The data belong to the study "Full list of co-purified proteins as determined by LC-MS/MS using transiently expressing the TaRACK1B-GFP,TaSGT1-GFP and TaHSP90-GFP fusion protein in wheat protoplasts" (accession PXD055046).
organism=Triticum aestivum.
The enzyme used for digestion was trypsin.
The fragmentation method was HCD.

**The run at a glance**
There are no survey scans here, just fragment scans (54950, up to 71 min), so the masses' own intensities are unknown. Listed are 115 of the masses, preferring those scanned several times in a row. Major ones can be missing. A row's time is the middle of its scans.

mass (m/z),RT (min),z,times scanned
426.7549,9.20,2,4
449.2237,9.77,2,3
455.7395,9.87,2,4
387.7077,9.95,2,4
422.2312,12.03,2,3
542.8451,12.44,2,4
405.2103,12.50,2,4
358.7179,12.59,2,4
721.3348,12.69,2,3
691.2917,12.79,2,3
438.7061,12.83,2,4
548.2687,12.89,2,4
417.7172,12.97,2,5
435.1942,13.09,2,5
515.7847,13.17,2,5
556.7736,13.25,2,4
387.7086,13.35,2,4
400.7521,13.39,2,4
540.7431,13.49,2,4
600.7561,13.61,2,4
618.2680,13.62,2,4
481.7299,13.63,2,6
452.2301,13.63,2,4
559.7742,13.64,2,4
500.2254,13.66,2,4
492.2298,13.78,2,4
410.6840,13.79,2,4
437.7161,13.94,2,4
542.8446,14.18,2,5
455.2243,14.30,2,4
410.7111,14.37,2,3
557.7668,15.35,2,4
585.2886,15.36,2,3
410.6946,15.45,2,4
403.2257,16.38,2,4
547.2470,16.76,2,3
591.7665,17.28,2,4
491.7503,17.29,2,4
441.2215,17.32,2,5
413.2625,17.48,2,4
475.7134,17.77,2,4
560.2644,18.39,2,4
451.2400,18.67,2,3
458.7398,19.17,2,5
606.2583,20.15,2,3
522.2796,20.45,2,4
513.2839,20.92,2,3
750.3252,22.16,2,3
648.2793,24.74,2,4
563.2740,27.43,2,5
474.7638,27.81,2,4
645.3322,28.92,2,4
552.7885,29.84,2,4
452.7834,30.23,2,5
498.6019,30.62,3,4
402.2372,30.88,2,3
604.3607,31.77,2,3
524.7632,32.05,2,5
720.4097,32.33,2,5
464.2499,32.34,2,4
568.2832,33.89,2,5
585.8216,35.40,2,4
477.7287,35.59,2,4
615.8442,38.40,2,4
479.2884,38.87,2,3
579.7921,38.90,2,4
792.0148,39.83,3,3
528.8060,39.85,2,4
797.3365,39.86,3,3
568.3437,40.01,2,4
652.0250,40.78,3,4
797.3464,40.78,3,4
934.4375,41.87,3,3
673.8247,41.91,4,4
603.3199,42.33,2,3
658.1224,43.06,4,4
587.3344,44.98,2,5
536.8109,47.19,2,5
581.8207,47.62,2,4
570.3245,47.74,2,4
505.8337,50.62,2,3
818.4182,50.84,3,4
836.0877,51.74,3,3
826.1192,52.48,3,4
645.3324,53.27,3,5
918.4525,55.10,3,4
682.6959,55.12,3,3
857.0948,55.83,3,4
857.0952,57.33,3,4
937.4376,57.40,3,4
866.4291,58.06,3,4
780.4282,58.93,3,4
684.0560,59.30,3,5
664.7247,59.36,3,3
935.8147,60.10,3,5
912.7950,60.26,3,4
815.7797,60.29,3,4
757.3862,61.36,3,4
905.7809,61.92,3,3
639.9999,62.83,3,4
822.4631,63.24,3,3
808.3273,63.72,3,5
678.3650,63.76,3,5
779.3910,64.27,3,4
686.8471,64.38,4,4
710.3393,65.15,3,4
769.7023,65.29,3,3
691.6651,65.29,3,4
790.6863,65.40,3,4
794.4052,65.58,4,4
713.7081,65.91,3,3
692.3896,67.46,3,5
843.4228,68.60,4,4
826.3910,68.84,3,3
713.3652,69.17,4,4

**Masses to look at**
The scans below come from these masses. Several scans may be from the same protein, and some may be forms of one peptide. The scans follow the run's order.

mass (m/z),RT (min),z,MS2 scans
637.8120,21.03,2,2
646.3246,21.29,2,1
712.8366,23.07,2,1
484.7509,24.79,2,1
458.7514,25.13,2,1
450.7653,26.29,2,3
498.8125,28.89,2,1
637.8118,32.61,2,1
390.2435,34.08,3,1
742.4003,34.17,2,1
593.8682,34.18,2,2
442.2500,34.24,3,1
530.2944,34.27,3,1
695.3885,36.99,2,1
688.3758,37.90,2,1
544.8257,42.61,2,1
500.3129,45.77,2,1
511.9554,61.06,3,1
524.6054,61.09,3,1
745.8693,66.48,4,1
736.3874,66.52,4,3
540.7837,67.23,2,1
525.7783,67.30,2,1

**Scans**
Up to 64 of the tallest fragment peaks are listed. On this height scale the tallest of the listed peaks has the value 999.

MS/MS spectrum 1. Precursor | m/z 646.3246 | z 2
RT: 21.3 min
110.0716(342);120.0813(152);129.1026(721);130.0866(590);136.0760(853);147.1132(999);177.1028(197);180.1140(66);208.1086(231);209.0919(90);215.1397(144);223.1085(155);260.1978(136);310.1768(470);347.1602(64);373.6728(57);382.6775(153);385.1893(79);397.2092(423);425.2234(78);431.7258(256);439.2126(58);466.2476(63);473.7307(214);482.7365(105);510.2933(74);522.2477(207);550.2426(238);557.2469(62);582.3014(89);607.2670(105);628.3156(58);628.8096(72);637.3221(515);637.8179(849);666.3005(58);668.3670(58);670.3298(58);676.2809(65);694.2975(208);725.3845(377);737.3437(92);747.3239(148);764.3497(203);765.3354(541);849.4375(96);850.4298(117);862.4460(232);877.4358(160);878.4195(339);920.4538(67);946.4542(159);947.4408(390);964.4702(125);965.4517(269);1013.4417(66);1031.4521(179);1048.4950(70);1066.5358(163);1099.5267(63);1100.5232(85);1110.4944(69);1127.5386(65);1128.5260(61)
Putative peptide: QPGFHGSAISYK (high)
Protein: Acid phosphatase (CFC21_055123, A0A9R1K9Q4)
Peak identities:
- Imm-H, 110.0716
- Imm-F, 120.0813
- y1-H2O, 129.1026
- y1-NH3, 130.0866
- Imm-Y, 136.0760
- y1, 147.1132
- b2-H2O, 208.1086
- b2-NH3, 209.0919
- y2, 310.1768
- b7-H2O++, 347.1602
- b8-H2O++, 382.6775
- y3, 397.2092
- y8++, 431.7258
- internal-PGFH, 439.2126
- b10-H2O++, 482.7365
- y4, 510.2933
- b5-NH3, 550.2426
- y11++, 582.3014
- b6-NH3, 607.2670
- parent-H2O++, 637.3221
- parent-NH3++, 637.8179
- y6, 668.3670
- b7-NH3, 694.2975
- y7, 725.3845
- b8-H2O, 764.3497
- b8-NH3, 765.3354
- y8, 862.4460
- b9-H2O, 877.4358
- b9-NH3, 878.4195
- b10-H2O, 964.4702
- b10-NH3, 965.4517
- y10, 1066.5358
- b11-H2O, 1127.5386

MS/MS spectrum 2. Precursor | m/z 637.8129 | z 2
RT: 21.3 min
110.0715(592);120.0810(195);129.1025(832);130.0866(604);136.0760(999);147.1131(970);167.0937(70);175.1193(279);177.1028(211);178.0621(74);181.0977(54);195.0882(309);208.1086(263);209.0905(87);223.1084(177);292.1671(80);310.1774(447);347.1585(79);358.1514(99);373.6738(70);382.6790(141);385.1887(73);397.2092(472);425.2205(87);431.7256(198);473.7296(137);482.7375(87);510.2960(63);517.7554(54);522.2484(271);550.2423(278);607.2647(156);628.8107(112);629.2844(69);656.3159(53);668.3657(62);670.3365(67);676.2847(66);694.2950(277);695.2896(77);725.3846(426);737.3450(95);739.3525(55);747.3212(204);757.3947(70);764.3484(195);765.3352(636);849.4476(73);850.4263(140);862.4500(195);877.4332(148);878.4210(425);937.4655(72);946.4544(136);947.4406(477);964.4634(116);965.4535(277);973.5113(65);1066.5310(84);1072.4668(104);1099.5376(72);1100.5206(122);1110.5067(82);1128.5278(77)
Relative to scan 1, the neutral mass is about 17.02 Da lighter. Recurring here: that scan's y2, y3, y4, y6, y7, y8, y8++ and y10.
Putative peptide: [Gln->pyro-Glu]-QPGFHGSAISYK (high)
Protein: Acid phosphatase (CFC21_055123, A0A9R1K9Q4)
Peak identities:
- Imm-H, 110.0715
- Imm-F, 120.0810
- y1-H2O, 129.1025
- y1-NH3, 130.0866
- Imm-Y, 136.0760
- y1, 147.1131
- internal-HG-CO, 167.0937
- a2, 181.0977
- internal-HG, 195.0882
- b2, 209.0905
- y2-H2O, 292.1671
- y2, 310.1774
- y3, 397.2092
- y8++, 431.7256
- y4, 510.2960
- a5, 522.2484
- b5, 550.2423
- b6, 607.2647
- parent-H2O++, 628.8107
- y6, 668.3657
- b7-H2O, 676.2847
- b7, 694.2950
- y7, 725.3846
- b8-H2O, 747.3212
- b8, 765.3352
- a9, 850.4263
- y8, 862.4500
- b9, 878.4210
- b10-H2O, 947.4406
- b10, 965.4535
- y10, 1066.5310
- a11, 1100.5206
- b11-H2O, 1110.5067
- b11, 1128.5278

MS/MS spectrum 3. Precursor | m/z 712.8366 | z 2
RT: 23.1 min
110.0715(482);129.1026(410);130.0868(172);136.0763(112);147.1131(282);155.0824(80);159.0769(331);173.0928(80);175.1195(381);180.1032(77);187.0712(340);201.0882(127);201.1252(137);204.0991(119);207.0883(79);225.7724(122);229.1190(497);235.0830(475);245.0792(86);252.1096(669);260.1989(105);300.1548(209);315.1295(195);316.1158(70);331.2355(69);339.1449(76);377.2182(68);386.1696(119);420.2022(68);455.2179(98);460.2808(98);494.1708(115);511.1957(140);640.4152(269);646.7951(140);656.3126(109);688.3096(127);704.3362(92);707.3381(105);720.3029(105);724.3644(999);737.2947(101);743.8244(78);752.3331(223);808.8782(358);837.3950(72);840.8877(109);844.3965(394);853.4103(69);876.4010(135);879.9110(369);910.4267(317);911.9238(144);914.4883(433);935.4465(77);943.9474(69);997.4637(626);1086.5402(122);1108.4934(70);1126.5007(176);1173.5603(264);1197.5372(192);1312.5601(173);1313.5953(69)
Putative peptide: NHSGDPEIDEALK (high)
Protein: transaldolase (LOC123147368, A0A3B6RJX1)
Peak identities:
- Imm-H, 110.0715
- y1-H2O, 129.1026
- y1-NH3, 130.0868
- y1, 147.1131
- b2-NH3, 235.0830
- b2, 252.1096
- y2, 260.1989
- internal-DEA, 316.1158
- y3, 331.2355
- b3, 339.1449
- internal-DPEI, 455.2179
- y4, 460.2808
- b5-NH3, 494.1708
- b5, 511.1957
- parent-NH3++, 704.3362
- b7, 737.2947
- y8, 914.4883
- y10, 1086.5402
- y11, 1173.5603

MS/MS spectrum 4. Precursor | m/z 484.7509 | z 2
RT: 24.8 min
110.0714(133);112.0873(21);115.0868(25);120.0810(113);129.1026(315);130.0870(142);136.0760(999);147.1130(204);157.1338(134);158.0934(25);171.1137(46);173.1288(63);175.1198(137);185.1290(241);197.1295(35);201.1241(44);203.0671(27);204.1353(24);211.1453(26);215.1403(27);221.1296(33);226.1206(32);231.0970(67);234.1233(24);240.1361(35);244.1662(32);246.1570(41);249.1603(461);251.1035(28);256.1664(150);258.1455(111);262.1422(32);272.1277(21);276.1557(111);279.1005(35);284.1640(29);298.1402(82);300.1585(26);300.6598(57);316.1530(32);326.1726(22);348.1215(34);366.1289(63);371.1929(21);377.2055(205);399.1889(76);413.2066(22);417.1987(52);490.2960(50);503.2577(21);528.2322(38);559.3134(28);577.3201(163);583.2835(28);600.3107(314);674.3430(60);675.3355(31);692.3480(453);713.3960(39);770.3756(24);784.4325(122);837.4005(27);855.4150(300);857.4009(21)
Putative peptide: LYDSLTEK (high)
Protein: Aspartate aminotransferase (CFC21_099260, A0A9R1LZ08)
Peak identities:
- y1-H2O, 129.1026
- y1-NH3, 130.0870
- Imm-Y, 136.0760
- y1, 147.1130
- internal-SL-CO, 173.1288
- internal-LT-H2O, 197.1295
- internal-SL, 201.1241
- internal-DS, 203.0671
- internal-LT, 215.1403
- internal-TE, 231.0970
- a2, 249.1603
- internal-YD-CO, 251.1035
- y2-H2O, 258.1455
- y2, 276.1557
- internal-YD, 279.1005
- internal-DSL-H2O, 298.1402
- internal-DSL, 316.1530
- internal-YDS-H2O, 348.1215
- internal-YDS, 366.1289
- y3, 377.2055
- internal-DSLT, 417.1987
- y5-H2O, 559.3134
- y5, 577.3201
- y6-H2O, 674.3430
- b6-H2O, 675.3355
- y6, 692.3480
- y7-H2O, 837.4005
- y7, 855.4150

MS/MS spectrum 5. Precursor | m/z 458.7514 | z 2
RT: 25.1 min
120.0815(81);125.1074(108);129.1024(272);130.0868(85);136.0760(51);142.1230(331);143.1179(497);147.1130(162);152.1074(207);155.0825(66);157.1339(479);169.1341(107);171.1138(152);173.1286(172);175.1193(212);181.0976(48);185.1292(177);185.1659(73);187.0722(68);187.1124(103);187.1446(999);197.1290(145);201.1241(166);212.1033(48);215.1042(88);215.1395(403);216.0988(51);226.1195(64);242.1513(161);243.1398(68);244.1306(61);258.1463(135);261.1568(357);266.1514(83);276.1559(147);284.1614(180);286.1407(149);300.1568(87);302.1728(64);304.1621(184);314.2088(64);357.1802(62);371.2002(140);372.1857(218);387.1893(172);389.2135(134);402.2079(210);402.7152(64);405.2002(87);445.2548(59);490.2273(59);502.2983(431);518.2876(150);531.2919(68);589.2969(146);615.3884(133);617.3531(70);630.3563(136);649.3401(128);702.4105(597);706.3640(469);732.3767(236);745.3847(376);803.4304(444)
Putative peptide: LADVIEEK (high)
Protein: Aspartate aminotransferase (CFC21_099260, A0A9R1LZ08)
Peak identities:
- y1-H2O, 129.1024
- y1-NH3, 130.0868
- y1, 147.1130
- a2, 157.1339
- b2, 185.1292
- y2-H2O, 258.1463
- y2, 276.1559
- internal-ADV, 286.1407
- b3, 300.1568
- y3-H2O, 387.1893
- y7++, 402.2079
- y3, 405.2002
- y4, 518.2876
- y5, 617.3531
- y6, 732.3767
- y7, 803.4304

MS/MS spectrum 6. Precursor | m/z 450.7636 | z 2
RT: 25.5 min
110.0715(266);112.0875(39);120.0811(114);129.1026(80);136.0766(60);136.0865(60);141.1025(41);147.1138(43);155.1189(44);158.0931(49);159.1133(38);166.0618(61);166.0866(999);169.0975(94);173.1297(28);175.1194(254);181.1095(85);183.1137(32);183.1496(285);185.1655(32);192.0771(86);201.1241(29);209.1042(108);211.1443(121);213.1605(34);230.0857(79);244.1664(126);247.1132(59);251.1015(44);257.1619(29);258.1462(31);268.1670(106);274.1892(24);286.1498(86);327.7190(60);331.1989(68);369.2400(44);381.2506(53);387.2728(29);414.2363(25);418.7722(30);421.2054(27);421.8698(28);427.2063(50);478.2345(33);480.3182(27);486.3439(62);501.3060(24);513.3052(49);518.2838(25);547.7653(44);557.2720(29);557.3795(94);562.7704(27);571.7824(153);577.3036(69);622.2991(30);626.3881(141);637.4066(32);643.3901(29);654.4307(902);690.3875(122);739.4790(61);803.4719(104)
Putative peptide: PLIVM[Oxidation]SPK (high)
Peak identities:
- y1-H2O, 129.1026
- y1, 147.1138
- a2, 183.1496
- b2, 211.1443
- y2, 244.1664
- y3, 331.1989
- y4-CH4SO, 414.2363
- y4, 478.2345
- y5-CH4SO, 513.3052
- y5, 577.3036
- y6-CH4SO, 626.3881
- y6, 690.3875
- y7-CH4SO, 739.4790
- y7, 803.4719

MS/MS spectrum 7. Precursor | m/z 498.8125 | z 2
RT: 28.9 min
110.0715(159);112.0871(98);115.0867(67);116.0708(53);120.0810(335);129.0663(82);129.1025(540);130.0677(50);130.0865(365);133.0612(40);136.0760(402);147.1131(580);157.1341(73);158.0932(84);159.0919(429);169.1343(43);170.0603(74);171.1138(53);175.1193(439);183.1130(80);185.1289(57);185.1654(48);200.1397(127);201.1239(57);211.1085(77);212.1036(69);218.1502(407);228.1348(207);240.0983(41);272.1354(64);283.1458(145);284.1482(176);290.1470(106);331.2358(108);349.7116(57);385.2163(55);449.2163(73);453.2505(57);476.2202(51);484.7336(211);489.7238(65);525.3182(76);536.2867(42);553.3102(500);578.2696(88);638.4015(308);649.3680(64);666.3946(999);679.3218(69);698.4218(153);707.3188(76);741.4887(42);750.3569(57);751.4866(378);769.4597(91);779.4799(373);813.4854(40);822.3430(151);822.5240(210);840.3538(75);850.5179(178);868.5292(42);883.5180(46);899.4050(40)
Putative peptide: RDLPALLAK (high)
Protein: shikimate dehydrogenase (NADP(+)) (LOC123102643, A0A3B6KD16)
Peak identities:
- Imm-R-NH3, 112.0871
- y1-H2O, 129.1025
- y1-NH3, 130.0865
- y1, 147.1131
- y2-H2O, 200.1397
- y2-NH3, 201.1239
- y2, 218.1502
- b2, 272.1354
- y3, 331.2358
- b3, 385.2163
- a5, 525.3182
- b5-NH3, 536.2867
- b5, 553.3102
- a6, 638.4015
- b6-NH3, 649.3680
- b6, 666.3946
- a7, 751.4866
- b7, 779.4799
- a8, 822.5240
- b8, 850.5179

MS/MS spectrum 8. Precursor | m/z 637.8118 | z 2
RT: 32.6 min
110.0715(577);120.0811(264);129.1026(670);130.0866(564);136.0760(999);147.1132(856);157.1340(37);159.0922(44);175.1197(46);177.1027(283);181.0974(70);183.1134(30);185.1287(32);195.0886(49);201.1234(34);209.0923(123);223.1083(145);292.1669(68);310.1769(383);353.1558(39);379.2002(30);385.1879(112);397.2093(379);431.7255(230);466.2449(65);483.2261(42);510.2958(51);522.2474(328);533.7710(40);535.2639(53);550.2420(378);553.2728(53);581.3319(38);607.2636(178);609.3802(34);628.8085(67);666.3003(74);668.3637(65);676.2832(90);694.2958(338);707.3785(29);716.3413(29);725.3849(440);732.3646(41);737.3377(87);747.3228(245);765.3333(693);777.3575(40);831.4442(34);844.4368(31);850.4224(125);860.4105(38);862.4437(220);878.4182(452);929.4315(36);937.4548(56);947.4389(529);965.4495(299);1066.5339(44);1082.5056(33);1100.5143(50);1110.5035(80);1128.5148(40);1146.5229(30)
The same precursor as scan 2, but 11 min later. Recurring here: that scan's y2, y3, y4, y6, y7, y8, y8++ and y10.
Putative peptide: [Gln->pyro-Glu]-QPGFHGSAISYK (high)
Protein: Acid phosphatase (CFC21_055123, A0A9R1K9Q4)
Peak identities:
- Imm-H, 110.0715
- Imm-F, 120.0811
- y1-H2O, 129.1026
- y1-NH3, 130.0866
- Imm-Y, 136.0760
- y1, 147.1132
- internal-AI-CO, 157.1340
- a2, 181.0974
- internal-IS-H2O, 183.1134
- internal-AI, 185.1287
- internal-HG, 195.0886
- internal-IS, 201.1234
- b2, 209.0923
- y2-H2O, 292.1669
- y2, 310.1769
- internal-HGSA, 353.1558
- y3-H2O, 379.2002
- y3, 397.2093
- y8++, 431.7255
- b10++, 483.2261
- y4, 510.2958
- a5, 522.2474
- y10++, 533.7710
- b5, 550.2420
- y5, 581.3319
- b6, 607.2636
- parent-H2O++, 628.8085
- a7, 666.3003
- y6, 668.3637
- b7-H2O, 676.2832
- b7, 694.2958
- y7-H2O, 707.3785
- y7, 725.3849
- a8, 737.3377
- b8-H2O, 747.3228
- b8, 765.3333
- y8-H2O, 844.4368
- a9, 850.4224
- b9-H2O, 860.4105
- y8, 862.4437
- b9, 878.4182
- a10, 937.4548
- b10-H2O, 947.4389
- b10, 965.4495
- y10, 1066.5339
- a11, 1100.5143
- b11-H2O, 1110.5035
- b11, 1128.5148

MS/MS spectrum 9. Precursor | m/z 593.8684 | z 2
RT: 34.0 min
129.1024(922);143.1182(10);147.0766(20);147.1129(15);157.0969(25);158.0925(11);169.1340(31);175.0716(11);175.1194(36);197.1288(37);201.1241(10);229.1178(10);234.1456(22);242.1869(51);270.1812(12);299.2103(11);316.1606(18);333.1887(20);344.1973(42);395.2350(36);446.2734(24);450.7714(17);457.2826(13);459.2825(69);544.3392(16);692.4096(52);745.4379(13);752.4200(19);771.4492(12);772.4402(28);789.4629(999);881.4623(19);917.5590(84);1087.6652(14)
Putative peptide: VGIKPVFITGR (medium); or VGIKPVFLTGR (very low)
Protein: Acid phosphatase (CFC21_055123, A0A9R1K9Q4)
Peak identities, assuming the first:
- a2, 129.1024
- b2, 157.0969
- y1-NH3, 158.0925
- internal-PV-CO, 169.1340
- y1, 175.1194
- internal-PV, 197.1288
- a3, 242.1869
- b3, 270.1812
- internal-GIK, 299.2103
- y3-NH3, 316.1606
- y3, 333.1887
- internal-PVF, 344.1973
- y7++, 395.2350
- y4, 446.2734
- y8-NH3++, 450.7714
- internal-PVFI, 457.2826
- y8++, 459.2825
- y10++, 544.3392
- y6, 692.4096
- y7-H2O, 771.4492
- y7-NH3, 772.4402
- y7, 789.4629
- y8, 917.5590
- y10, 1087.6652

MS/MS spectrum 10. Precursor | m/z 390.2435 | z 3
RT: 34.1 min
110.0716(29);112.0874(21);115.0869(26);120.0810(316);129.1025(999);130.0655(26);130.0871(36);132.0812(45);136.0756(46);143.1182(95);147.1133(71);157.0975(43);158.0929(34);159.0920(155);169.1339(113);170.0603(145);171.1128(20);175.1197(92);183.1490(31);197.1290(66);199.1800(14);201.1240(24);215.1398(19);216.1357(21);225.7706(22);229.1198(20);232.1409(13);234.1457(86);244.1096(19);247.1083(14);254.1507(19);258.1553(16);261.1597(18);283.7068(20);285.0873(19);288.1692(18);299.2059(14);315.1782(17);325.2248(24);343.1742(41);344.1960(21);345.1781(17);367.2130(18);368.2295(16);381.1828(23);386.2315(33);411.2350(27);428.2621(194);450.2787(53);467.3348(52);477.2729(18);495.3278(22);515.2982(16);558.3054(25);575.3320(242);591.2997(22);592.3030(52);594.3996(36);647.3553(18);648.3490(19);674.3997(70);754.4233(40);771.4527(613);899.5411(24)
Putative peptide: VGIKPVFIT[Dehydrated]GR (low); or VGIKPVFLT[Dehydrated]GR (low)
Protein: Acid phosphatase (CFC21_055123, A0A9R1K9Q4)
Peak identities, assuming the first:
- Imm-R-NH3, 112.0874
- Imm-F, 120.0810
- a2, 129.1025
- internal-GI-CO, 143.1182
- b2, 157.0975
- y3++, 158.0929
- internal-PV-CO, 169.1339
- internal-GI, 171.1128
- y1, 175.1197
- internal-PV, 197.1290
- y2, 232.1409
- internal-IT[Dehydrated]G, 254.1507
- internal-FI, 261.1597
- y5++, 288.1692
- internal-GIK, 299.2059
- y3, 315.1782
- internal-KPV, 325.2248
- internal-PVF, 344.1960
- y7++, 386.2315
- y4-NH3, 411.2350
- y4, 428.2621
- y8++, 450.2787
- a5, 467.3348
- b5, 495.3278
- y5-NH3, 558.3054
- y5, 575.3320
- b6, 594.3996
- y6, 674.3997
- y7-NH3, 754.4233
- y7, 771.4527
- y8, 899.5411

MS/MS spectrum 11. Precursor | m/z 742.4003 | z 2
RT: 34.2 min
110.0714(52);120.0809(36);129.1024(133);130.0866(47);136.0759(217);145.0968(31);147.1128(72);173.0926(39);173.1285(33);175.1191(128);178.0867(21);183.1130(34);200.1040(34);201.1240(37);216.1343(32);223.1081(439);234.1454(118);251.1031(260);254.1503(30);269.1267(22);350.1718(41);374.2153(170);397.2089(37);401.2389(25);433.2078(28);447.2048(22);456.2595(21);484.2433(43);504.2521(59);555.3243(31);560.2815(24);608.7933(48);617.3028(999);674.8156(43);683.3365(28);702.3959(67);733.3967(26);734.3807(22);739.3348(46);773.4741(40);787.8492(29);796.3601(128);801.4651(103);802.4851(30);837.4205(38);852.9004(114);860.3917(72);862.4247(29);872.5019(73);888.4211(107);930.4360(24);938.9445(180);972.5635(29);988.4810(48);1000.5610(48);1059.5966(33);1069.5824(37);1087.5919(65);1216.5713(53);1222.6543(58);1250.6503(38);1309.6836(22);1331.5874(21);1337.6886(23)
Putative peptide: RGLEVFVAQSYSK (high)
Protein: Aspartate aminotransferase (CFC21_099260, A0A9R1LZ08)
Peak identities:
- Imm-F, 120.0809
- y1-H2O, 129.1024
- y1-NH3, 130.0866
- Imm-Y, 136.0759
- y1, 147.1128
- y2-H2O, 216.1343
- y2, 234.1454
- y3, 397.2089
- b7++, 401.2389
- b4, 456.2595
- y4, 484.2433
- b5, 555.3243
- y6, 683.3365
- b6, 702.3959
- parent-H2O++, 733.3967
- a7, 773.4741
- b7, 801.4651
- b8, 872.5019
- a9, 972.5635
- b9, 1000.5610
- a10, 1059.5966
- b10-H2O, 1069.5824
- b10, 1087.5919
- a11, 1222.6543
- b11, 1250.6503
- y12-H2O, 1309.6836
- b12, 1337.6886

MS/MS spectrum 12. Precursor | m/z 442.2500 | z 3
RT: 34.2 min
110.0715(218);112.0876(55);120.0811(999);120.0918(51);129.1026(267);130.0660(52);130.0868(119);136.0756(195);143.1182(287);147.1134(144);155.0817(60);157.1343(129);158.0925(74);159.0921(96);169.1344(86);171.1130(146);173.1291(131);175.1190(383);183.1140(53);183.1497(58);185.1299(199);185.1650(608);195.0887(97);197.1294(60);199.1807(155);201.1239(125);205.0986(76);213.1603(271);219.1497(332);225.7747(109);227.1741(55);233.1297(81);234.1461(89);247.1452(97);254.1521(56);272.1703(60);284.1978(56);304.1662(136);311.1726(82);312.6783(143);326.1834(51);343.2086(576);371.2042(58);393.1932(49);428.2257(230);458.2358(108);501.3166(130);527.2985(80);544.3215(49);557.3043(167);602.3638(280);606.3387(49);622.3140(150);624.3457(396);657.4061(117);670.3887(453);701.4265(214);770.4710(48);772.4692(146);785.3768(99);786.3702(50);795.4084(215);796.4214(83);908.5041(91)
Putative peptide: VFGIIGNPVGHSK (high)
Protein: shikimate dehydrogenase (NADP(+)) (LOC123102643, A0A3B6KD16)
Peak identities:
- Imm-H, 110.0715
- Imm-F, 120.0811
- y1-H2O, 129.1026
- y1-NH3, 130.0868
- y1, 147.1134
- a2, 219.1497
- y2, 234.1461
- b2, 247.1452
- internal-PVG, 254.1521
- internal-GII, 284.1978
- b3, 304.1662
- internal-NPV, 311.1726
- y6++, 312.6783
- y3, 371.2042
- y4, 428.2257
- y5, 527.2985
- y6-H2O, 606.3387
- y6, 624.3457
- y8, 795.4084
- y9, 908.5041

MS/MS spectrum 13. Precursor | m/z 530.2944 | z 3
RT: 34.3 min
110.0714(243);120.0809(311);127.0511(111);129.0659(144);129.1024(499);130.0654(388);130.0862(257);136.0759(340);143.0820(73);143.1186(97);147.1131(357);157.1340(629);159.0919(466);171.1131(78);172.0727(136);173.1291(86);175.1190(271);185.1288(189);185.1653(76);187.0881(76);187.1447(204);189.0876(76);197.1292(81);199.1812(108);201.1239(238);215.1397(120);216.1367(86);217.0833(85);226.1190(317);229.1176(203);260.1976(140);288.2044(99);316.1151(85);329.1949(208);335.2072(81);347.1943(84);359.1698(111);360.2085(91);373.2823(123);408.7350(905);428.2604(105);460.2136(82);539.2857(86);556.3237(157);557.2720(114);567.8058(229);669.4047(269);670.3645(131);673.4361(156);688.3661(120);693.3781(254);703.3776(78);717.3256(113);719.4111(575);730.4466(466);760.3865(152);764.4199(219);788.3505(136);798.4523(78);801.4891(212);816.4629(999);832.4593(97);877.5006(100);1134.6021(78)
Putative peptide: ALGNVGAELAHQVPGR (fairly high)
Protein: transaldolase (LOC123147368, A0A3B6RJX1)
Peak identities:
- Imm-H, 110.0714
- a2, 157.1340
- y1, 175.1190
- b2, 185.1288
- y3, 329.1949
- y6++, 347.1943
- y4, 428.2604
- y10++, 539.2857
- y5, 556.3237
- y11++, 567.8058
- b14-H2O++, 670.3645
- y6, 693.3781
- y7, 764.4199
- y8, 877.5006
- y11, 1134.6021
Probably mixed in: SKDEAWAAGGSGVLLK/3 at m/z 530.28, with y1 147.1131, b2 216.1367, y2 260.1976, y3 373.2823, b6 717.3256, y8 730.4466, y9 801.4891

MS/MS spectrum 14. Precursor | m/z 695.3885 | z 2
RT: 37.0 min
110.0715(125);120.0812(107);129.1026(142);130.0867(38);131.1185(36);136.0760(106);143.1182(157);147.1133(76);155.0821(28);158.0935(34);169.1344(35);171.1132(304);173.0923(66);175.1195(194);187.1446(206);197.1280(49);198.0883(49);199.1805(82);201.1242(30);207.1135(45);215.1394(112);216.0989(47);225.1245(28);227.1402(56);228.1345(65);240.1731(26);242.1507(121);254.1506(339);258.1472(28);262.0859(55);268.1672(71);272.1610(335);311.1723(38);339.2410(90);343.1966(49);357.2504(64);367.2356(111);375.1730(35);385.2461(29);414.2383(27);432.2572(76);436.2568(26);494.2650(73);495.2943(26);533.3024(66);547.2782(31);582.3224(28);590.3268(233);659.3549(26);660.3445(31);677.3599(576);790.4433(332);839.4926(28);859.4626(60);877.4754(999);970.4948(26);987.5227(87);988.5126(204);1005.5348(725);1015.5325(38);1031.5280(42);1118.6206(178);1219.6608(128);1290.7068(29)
Putative peptide: VATLQSLSGTGSLR (high)
Protein: Aspartate aminotransferase (CFC21_099260, A0A9R1LZ08)
Peak identities:
- a2, 143.1182
- internal-AT-H2O, 155.0821
- y1-NH3, 158.0935
- b2, 171.1132
- internal-AT, 173.0923
- y1, 175.1195
- internal-TL-CO, 187.1446
- internal-TL-H2O, 197.1280
- internal-QS-H2O, 198.0883
- internal-SL, 201.1242
- internal-TL, 215.1394
- internal-QS, 216.0989
- internal-LQ, 242.1507
- b3-H2O, 254.1506
- internal-LSG, 258.1472
- b3, 272.1610
- internal-TLQ, 343.1966
- a4, 357.2504
- b4-H2O, 367.2356
- b4, 385.2461
- internal-ATLQ, 414.2383
- y4, 432.2572
- y10-H2O++, 494.2650
- b5-H2O, 495.2943
- y5, 533.3024
- b6-H2O, 582.3224
- y6, 590.3268
- y7-H2O, 659.3549
- y7, 677.3599
- y8, 790.4433
- y9-H2O, 859.4626
- y9, 877.4754
- y10-H2O, 987.5227
- y10-NH3, 988.5126
- y10, 1005.5348
- y11, 1118.6206
- y12, 1219.6608
- y13, 1290.7068

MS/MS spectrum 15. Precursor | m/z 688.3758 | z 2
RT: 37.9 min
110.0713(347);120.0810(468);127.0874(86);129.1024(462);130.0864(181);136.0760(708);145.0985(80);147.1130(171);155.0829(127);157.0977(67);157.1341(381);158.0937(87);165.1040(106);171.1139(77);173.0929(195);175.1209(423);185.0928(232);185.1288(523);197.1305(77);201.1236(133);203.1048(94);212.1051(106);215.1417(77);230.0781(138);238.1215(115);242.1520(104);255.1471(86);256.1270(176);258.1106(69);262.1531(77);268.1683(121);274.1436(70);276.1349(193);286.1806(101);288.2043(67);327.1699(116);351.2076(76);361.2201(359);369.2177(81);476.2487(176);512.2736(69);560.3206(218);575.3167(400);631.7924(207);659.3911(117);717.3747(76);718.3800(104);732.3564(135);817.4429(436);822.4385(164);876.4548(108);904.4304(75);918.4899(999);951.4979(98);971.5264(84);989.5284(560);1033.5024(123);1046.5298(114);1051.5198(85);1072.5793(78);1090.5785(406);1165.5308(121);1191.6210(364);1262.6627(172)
Putative peptide: IATTATEIVDVSR (high)
Protein: shikimate dehydrogenase (NADP(+)) (LOC123102643, A0A3B6KD16)
Peak identities:
- internal-AT-CO, 145.0985
- internal-AT-H2O, 155.0829
- a2, 157.1341
- y1-NH3, 158.0937
- internal-AT, 173.0929
- y1, 175.1209
- internal-TT-H2O, 185.0928
- b2, 185.1288
- internal-TT, 203.1048
- y2, 262.1531
- b3-H2O, 268.1683
- b3, 286.1806
- y3, 361.2201
- b4-H2O, 369.2177
- y4, 476.2487
- y5, 575.3167
- y7, 817.4429
- y8, 918.4899
- y9-H2O, 971.5264
- y9, 989.5284
- y10, 1090.5785
- y11, 1191.6210
- y12, 1262.6627

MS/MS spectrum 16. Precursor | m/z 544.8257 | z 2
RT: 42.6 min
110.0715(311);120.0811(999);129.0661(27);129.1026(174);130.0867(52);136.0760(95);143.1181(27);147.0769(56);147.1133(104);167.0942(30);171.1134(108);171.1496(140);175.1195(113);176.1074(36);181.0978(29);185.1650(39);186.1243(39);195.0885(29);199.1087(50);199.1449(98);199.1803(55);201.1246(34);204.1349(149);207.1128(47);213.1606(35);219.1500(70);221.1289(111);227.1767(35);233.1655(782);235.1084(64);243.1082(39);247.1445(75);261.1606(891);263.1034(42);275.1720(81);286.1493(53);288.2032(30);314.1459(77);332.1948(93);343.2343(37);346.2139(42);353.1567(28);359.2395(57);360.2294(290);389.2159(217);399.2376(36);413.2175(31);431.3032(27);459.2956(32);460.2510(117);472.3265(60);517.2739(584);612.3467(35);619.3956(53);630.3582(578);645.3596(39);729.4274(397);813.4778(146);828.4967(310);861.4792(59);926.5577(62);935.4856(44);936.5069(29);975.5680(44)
Putative peptide: LFVVIGAGGAGK (high)
Protein: shikimate dehydrogenase (NADP(+)) (LOC123102643, A0A3B6KD16)
Peak identities:
- Imm-F, 120.0811
- internal-GA, 129.0661
- y1-H2O, 129.1026
- y1-NH3, 130.0867
- internal-IG-CO, 143.1181
- y1, 147.1133
- internal-IG, 171.1134
- internal-VV-CO, 171.1496
- internal-VI-CO, 185.1650
- y2-H2O, 186.1243
- internal-VV, 199.1449
- y2, 204.1349
- internal-VI, 213.1606
- internal-FV-CO, 219.1500
- a2, 233.1655
- internal-GAGG, 243.1082
- internal-FV, 247.1445
- b2, 261.1606
- y3, 275.1720
- y4, 332.1948
- internal-FVV, 346.2139
- b3, 360.2294
- y5, 389.2159
- a4, 431.3032
- b4, 459.2956
- y6, 460.2510
- y7, 517.2739
- y8, 630.3582
- y9, 729.4274
- y10, 828.4967
- y11, 975.5680

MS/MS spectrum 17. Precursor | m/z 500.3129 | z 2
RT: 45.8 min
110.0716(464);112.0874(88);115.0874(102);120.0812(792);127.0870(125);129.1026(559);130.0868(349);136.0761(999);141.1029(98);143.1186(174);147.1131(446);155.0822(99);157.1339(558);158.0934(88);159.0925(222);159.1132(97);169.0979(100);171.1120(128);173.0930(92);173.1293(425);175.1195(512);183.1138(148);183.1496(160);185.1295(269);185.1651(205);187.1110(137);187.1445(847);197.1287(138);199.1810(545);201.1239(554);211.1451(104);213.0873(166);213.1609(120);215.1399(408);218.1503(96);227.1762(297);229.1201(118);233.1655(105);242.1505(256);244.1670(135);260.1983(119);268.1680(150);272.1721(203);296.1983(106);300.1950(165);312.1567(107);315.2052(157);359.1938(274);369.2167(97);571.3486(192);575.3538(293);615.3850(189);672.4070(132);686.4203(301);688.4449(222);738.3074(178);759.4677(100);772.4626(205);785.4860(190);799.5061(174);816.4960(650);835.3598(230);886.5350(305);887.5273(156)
Putative peptide: ISLAGLNLAK (high)
Protein: Aspartate aminotransferase (CFC21_099260, A0A9R1LZ08)
Peak identities:
- y1-H2O, 129.1026
- y1-NH3, 130.0868
- y1, 147.1131
- a2, 173.1293
- b2-H2O, 183.1138
- b2, 201.1239
- y2, 218.1503
- b3-H2O, 296.1983
- y6, 615.3850
- y7, 686.4203
- y8, 799.5061
- y9, 886.5350

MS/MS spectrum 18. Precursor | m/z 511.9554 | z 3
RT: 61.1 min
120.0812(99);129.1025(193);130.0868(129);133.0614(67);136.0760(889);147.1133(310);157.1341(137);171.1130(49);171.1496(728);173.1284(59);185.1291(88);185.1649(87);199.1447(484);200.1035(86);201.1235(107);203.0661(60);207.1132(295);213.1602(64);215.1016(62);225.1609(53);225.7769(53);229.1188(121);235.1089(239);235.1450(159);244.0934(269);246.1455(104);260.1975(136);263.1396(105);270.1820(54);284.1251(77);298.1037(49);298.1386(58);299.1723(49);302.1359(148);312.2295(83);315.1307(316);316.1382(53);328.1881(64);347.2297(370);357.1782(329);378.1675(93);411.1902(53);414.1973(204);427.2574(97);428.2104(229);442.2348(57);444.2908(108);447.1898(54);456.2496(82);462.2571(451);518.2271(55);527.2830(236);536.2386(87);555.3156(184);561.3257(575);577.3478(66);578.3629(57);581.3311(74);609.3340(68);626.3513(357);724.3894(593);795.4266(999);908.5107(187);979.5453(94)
Putative peptide: VVIDQAIAYVDSLK (high)
Protein: Acid phosphatase (CFC21_055123, A0A9R1K9Q4)
Peak identities:
- y1-H2O, 129.1025
- y1-NH3, 130.0868
- Imm-Y, 136.0760
- y1, 147.1133
- internal-AI-CO, 157.1341
- a2, 171.1496
- internal-SL-CO, 173.1284
- internal-AI, 185.1291
- internal-VI-CO, 185.1649
- b2, 199.1447
- internal-QA, 200.1035
- internal-SL, 201.1235
- internal-DS, 203.0661
- internal-AY-CO, 207.1132
- internal-VI, 213.1602
- internal-VD, 215.1016
- internal-ID, 229.1188
- internal-AY, 235.1089
- internal-YV-CO, 235.1450
- internal-DQ, 244.0934
- y2, 260.1975
- internal-YV, 263.1396
- internal-VDS-H2O, 284.1251
- internal-VDS, 302.1359
- b3, 312.2295
- internal-DQA, 315.1307
- internal-VID, 328.1881
- y3, 347.2297
- internal-IDQ, 357.1782
- internal-YVD, 378.1675
- b4, 427.2574
- internal-VIDQ, 456.2496
- y4, 462.2571
- b5, 555.3156
- y5, 561.3257
- b6, 626.3513
- y6, 724.3894
- y7, 795.4266
- y8, 908.5107
- y9, 979.5453

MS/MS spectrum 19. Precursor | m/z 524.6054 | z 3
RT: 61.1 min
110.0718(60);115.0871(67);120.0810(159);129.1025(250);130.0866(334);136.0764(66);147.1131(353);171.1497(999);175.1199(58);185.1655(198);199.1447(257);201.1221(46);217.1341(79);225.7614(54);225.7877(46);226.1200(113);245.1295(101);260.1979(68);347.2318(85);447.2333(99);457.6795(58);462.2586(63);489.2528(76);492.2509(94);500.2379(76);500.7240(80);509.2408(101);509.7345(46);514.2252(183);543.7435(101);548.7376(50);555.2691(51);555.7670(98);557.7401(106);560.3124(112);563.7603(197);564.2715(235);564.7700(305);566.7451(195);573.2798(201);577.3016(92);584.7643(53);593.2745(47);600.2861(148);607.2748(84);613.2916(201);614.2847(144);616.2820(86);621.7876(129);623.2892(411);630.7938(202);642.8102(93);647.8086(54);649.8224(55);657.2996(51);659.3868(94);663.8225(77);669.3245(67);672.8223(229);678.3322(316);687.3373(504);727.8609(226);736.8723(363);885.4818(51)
Compared with scan 18, this peptide measures about 37.95 Da heavier. Shared peaks include scan 18's b2, y1, y2 and y3.
Putative peptide: VVIDQAIAYVDSLK, carrying a calcium ion in place of two protons (+37.947 Da) at an undetermined site (fairly high)
Protein: Acid phosphatase (CFC21_055123, A0A9R1K9Q4)
Peak identities:
- y1-H2O, 129.1025
- y1-NH3, 130.0866
- Imm-Y, 136.0764
- y1, 147.1131
- a2, 171.1497
- b2, 199.1447
- internal-SL, 201.1221
- y2, 260.1979
- y3, 347.2318
- y10-H2O++, 564.2715
- y10-NH3++, 564.7700
- y10++, 573.2798
- y11-H2O++, 621.7876
- y11++, 630.7938
- y12-H2O++, 678.3322
- y12++, 687.3373
- y13-H2O++, 727.8609
- y13++, 736.8723

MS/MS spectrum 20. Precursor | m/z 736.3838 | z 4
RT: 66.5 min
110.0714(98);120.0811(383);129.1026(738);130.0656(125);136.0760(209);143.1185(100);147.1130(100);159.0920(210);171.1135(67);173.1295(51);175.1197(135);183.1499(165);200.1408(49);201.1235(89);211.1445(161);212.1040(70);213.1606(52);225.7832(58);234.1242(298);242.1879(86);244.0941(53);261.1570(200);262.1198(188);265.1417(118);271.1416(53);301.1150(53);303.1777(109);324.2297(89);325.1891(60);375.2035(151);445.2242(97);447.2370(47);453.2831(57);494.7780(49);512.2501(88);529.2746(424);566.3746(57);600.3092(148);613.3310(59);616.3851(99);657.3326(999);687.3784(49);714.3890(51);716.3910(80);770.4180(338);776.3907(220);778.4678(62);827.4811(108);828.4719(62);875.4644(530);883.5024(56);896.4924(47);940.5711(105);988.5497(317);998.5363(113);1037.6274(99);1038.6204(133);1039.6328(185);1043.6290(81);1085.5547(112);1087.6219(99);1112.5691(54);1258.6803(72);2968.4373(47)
Putative peptide: KLQDAGYVIVGNIGDQWSDLLGAPEGAR (medium); or KLQDAGYVIVGNIGDQWSDILGAPEGAR (very low)
Protein: Acid phosphatase (CFC21_055123, A0A9R1K9Q4)
Peak identities, assuming the first:
- Imm-Y, 136.0760
- internal-IG-CO, 143.1185
- Imm-W, 159.0920
- internal-IG, 171.1135
- y1, 175.1197
- internal-VI, 213.1606
- b2, 242.1879
- internal-QD, 244.0941
- y5++, 265.1417
- internal-VGN, 271.1416
- internal-GDQ, 301.1150
- y3, 303.1777
- b9++, 494.7780
- y5-NH3, 512.2501
- y5, 529.2746
- y6, 600.3092
- b6, 613.3310
- y7, 657.3326
- y8, 770.4180
- b7, 776.3907
- b8, 875.4644
- y9, 883.5024
- b9, 988.5497
- y10, 998.5363
- y11, 1085.5547
- b10, 1087.6219
- b12, 1258.6803
Probably mixed in: NFLKLPNIKVPLILGVWGGK/3 at m/z 736.13, with y1 147.1130, y3 261.1570, b2 262.1198, b3 375.2035, y4 447.2370, b5 616.3851, b7 827.4811, y10 1039.6328

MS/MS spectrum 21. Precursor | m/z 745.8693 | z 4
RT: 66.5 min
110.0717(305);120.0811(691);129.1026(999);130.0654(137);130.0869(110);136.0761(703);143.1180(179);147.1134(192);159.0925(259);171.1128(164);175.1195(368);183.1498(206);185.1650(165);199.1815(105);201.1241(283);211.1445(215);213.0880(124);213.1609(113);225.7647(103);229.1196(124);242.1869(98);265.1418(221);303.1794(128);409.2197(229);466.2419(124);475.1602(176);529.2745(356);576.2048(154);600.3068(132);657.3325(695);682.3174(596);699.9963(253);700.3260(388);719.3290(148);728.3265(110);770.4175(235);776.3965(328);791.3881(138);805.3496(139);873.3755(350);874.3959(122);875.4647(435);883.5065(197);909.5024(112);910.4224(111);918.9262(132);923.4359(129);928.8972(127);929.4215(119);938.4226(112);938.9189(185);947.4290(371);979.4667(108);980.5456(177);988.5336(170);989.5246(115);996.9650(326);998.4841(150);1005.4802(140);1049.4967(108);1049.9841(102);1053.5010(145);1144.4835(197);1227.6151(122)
Putative peptide: KLQDAGYVIVGNIGDQWSDLLGAPEGAR, carrying a potassium ion in place of a proton (+37.956 Da) at an undetermined site (low); or KLQDAGYVIVGNIGDQWSDILGAPEGAR + a potassium ion in place of a proton (+37.956 Da) (site open) (low)
Protein: Acid phosphatase (CFC21_055123, A0A9R1K9Q4)
Peak identities, assuming the first:
- Imm-Y, 136.0761
- internal-IG-CO, 143.1180
- Imm-W, 159.0925
- internal-IG, 171.1128
- y1, 175.1195
- internal-VI-CO, 185.1650
- internal-DL-CO, 201.1241
- internal-VI, 213.1609
- internal-DL, 229.1196
- b2, 242.1869
- y5++, 265.1418
- y3, 303.1794
- y5, 529.2745
- y6, 600.3068
- y7, 657.3325
- y8, 770.4175
- b7, 776.3965
- b15++, 791.3881
- y15++, 805.3496
- b8, 875.4647
- y9, 883.5065
- y17++, 918.9262
- y18-H2O++, 938.4226
- y18-NH3++, 938.9189
- y18++, 947.4290
- y19++, 996.9650
- b19++, 1049.4967
- y20++, 1053.5010

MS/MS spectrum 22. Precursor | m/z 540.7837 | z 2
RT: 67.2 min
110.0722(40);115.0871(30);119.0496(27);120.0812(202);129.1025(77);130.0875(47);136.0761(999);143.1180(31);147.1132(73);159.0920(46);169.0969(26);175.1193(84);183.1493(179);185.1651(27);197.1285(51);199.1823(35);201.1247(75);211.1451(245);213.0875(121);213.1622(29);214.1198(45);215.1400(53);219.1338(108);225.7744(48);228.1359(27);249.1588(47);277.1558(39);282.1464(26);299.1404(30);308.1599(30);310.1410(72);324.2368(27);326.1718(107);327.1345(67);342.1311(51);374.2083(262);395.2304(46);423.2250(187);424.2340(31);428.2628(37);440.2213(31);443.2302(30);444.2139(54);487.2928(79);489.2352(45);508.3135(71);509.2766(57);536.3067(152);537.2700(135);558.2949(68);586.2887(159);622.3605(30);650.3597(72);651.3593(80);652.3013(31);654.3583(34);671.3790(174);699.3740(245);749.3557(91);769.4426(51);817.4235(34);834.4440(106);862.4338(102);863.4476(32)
Putative peptide: LPDPLYYIS (high)
Protein: Acid phosphatase (CFC21_055123, A0A9R1K9Q4)
Peak identities:
- Imm-Y, 136.0761
- a2, 183.1493
- y2-H2O, 201.1247
- b2, 211.1451
- internal-PD, 213.0875
- y2, 219.1338
- internal-LY-CO, 249.1588
- internal-LY, 277.1558
- internal-YY-CO, 299.1404
- b3-H2O, 308.1599
- internal-PDP, 310.1410
- b3, 326.1718
- internal-YY, 327.1345
- internal-PLY, 374.2083
- a4, 395.2304
- b4, 423.2250
- internal-LYY, 440.2213
- internal-DPLY, 489.2352
- a5, 508.3135
- b5, 536.3067
- internal-PLYY, 537.2700
- internal-PDPLY, 586.2887
- internal-PLYYI, 650.3597
- a6, 671.3790
- b6, 699.3740
- internal-PDPLYY, 749.3557
- a7, 834.4440
- b7, 862.4338

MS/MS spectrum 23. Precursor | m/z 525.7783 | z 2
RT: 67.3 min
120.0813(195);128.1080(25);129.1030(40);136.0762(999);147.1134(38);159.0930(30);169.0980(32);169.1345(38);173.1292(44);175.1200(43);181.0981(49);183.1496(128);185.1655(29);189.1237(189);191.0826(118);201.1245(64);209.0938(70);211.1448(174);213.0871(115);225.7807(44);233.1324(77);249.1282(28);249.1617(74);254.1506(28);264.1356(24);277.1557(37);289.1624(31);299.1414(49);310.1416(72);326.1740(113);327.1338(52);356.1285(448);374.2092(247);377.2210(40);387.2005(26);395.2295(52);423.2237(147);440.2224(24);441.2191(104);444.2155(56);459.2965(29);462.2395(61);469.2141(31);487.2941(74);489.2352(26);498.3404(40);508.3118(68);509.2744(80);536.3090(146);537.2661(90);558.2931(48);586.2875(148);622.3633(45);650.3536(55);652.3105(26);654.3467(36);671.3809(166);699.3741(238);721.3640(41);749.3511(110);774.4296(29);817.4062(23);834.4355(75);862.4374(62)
Putative peptide: LPDPLYYIG (high)
Protein: a variant or close relative of Acid phosphatase (CFC21_055123, A0A9R1K9Q4)
Peak identities:
- Imm-Y, 136.0762
- a2, 183.1496
- y2, 189.1237
- b2, 211.1448
- internal-PDP, 310.1416
- b3, 326.1740
- internal-PLY, 374.2092
- a4, 395.2295
- b4, 423.2237
- internal-LYY, 440.2224
- internal-DPLY, 489.2352
- a5, 508.3118
- b5, 536.3090
- internal-PDPLY, 586.2875
- internal-PLYYI, 650.3536
- a6, 671.3809
- b6, 699.3741
- internal-PDPLYY, 749.3511
- b7, 862.4374

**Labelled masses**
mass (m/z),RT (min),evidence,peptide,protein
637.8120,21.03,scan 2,[Gln->pyro-Glu]-QPGFHGSAISYK,Acid phosphatase (A0A9R1K9Q4)
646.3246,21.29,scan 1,QPGFHGSAISYK,Acid phosphatase (A0A9R1K9Q4)
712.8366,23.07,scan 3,NHSGDPEIDEALK,transaldolase (A0A3B6RJX1)
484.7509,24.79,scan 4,LYDSLTEK,Aspartate aminotransferase (A0A9R1LZ08)
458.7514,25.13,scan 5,LADVIEEK,Aspartate aminotransferase (A0A9R1LZ08)
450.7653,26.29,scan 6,PLIVM[Oxidation]SPK,-
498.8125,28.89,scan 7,RDLPALLAK,shikimate dehydrogenase (NADP(+)) (A0A3B6KD16)
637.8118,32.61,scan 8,[Gln->pyro-Glu]-QPGFHGSAISYK,Acid phosphatase (A0A9R1K9Q4)
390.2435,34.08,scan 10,VGIKPVFIT[Dehydrated]GR (I or L uncertain),Acid phosphatase (A0A9R1K9Q4)
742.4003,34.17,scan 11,RGLEVFVAQSYSK,Aspartate aminotransferase (A0A9R1LZ08)
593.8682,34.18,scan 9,VGIKPVFITGR (I or L uncertain),Acid phosphatase (A0A9R1K9Q4)
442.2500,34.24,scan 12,VFGIIGNPVGHSK,shikimate dehydrogenase (NADP(+)) (A0A3B6KD16)
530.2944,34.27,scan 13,ALGNVGAELAHQVPGR,transaldolase (A0A3B6RJX1)
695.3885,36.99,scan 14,VATLQSLSGTGSLR,Aspartate aminotransferase (A0A9R1LZ08)
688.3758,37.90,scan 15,IATTATEIVDVSR,shikimate dehydrogenase (NADP(+)) (A0A3B6KD16)
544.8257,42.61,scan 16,LFVVIGAGGAGK,shikimate dehydrogenase (NADP(+)) (A0A3B6KD16)
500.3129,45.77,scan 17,ISLAGLNLAK,Aspartate aminotransferase (A0A9R1LZ08)
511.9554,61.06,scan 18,VVIDQAIAYVDSLK,Acid phosphatase (A0A9R1K9Q4)
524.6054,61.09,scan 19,VVIDQAIAYVDSLK + a calcium ion in place of two protons (+37.947 Da) (site open),Acid phosphatase (A0A9R1K9Q4)
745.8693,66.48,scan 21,KLQDAGYVIVGNIGDQWSDLLGAPEGAR with a potassium ion in place of a proton (+37.956 Da); the site is not settled (I or L uncertain),Acid phosphatase (A0A9R1K9Q4)
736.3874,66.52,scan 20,KLQDAGYVIVGNIGDQWSDLLGAPEGAR (I or L uncertain),Acid phosphatase (A0A9R1K9Q4)
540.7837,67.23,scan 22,LPDPLYYIS,Acid phosphatase (A0A9R1K9Q4)
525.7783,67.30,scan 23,LPDPLYYIG,a variant or close relative of Acid phosphatase (A0A9R1K9Q4)

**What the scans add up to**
- Scans 1, 2, 8, 9, 10, 18, 19, 20, 21, 22 and 23: 6 peptides of Acid phosphatase (CFC21_055123, A0A9R1K9Q4) or of its close relatives.
- Scans 3 and 13: 2 peptides of transaldolase (LOC123147368, A0A3B6RJX1). These scans cover residues 138-153 and 249-261 of its 396 residues.
- Scans 4, 5, 11, 14 and 17: 5 peptides of Aspartate aminotransferase (CFC21_099260, A0A9R1LZ08). These scans cover residues 149-162, 251-258, 289-301, 380-387 and 431-440 of its 456 residues.
- Scans 7, 12, 15 and 16: 4 peptides of shikimate dehydrogenase (NADP(+)) (LOC123102643, A0A3B6KD16). These scans cover residues 63-71, 169-181, 255-267 and 381-392 of its 547 residues.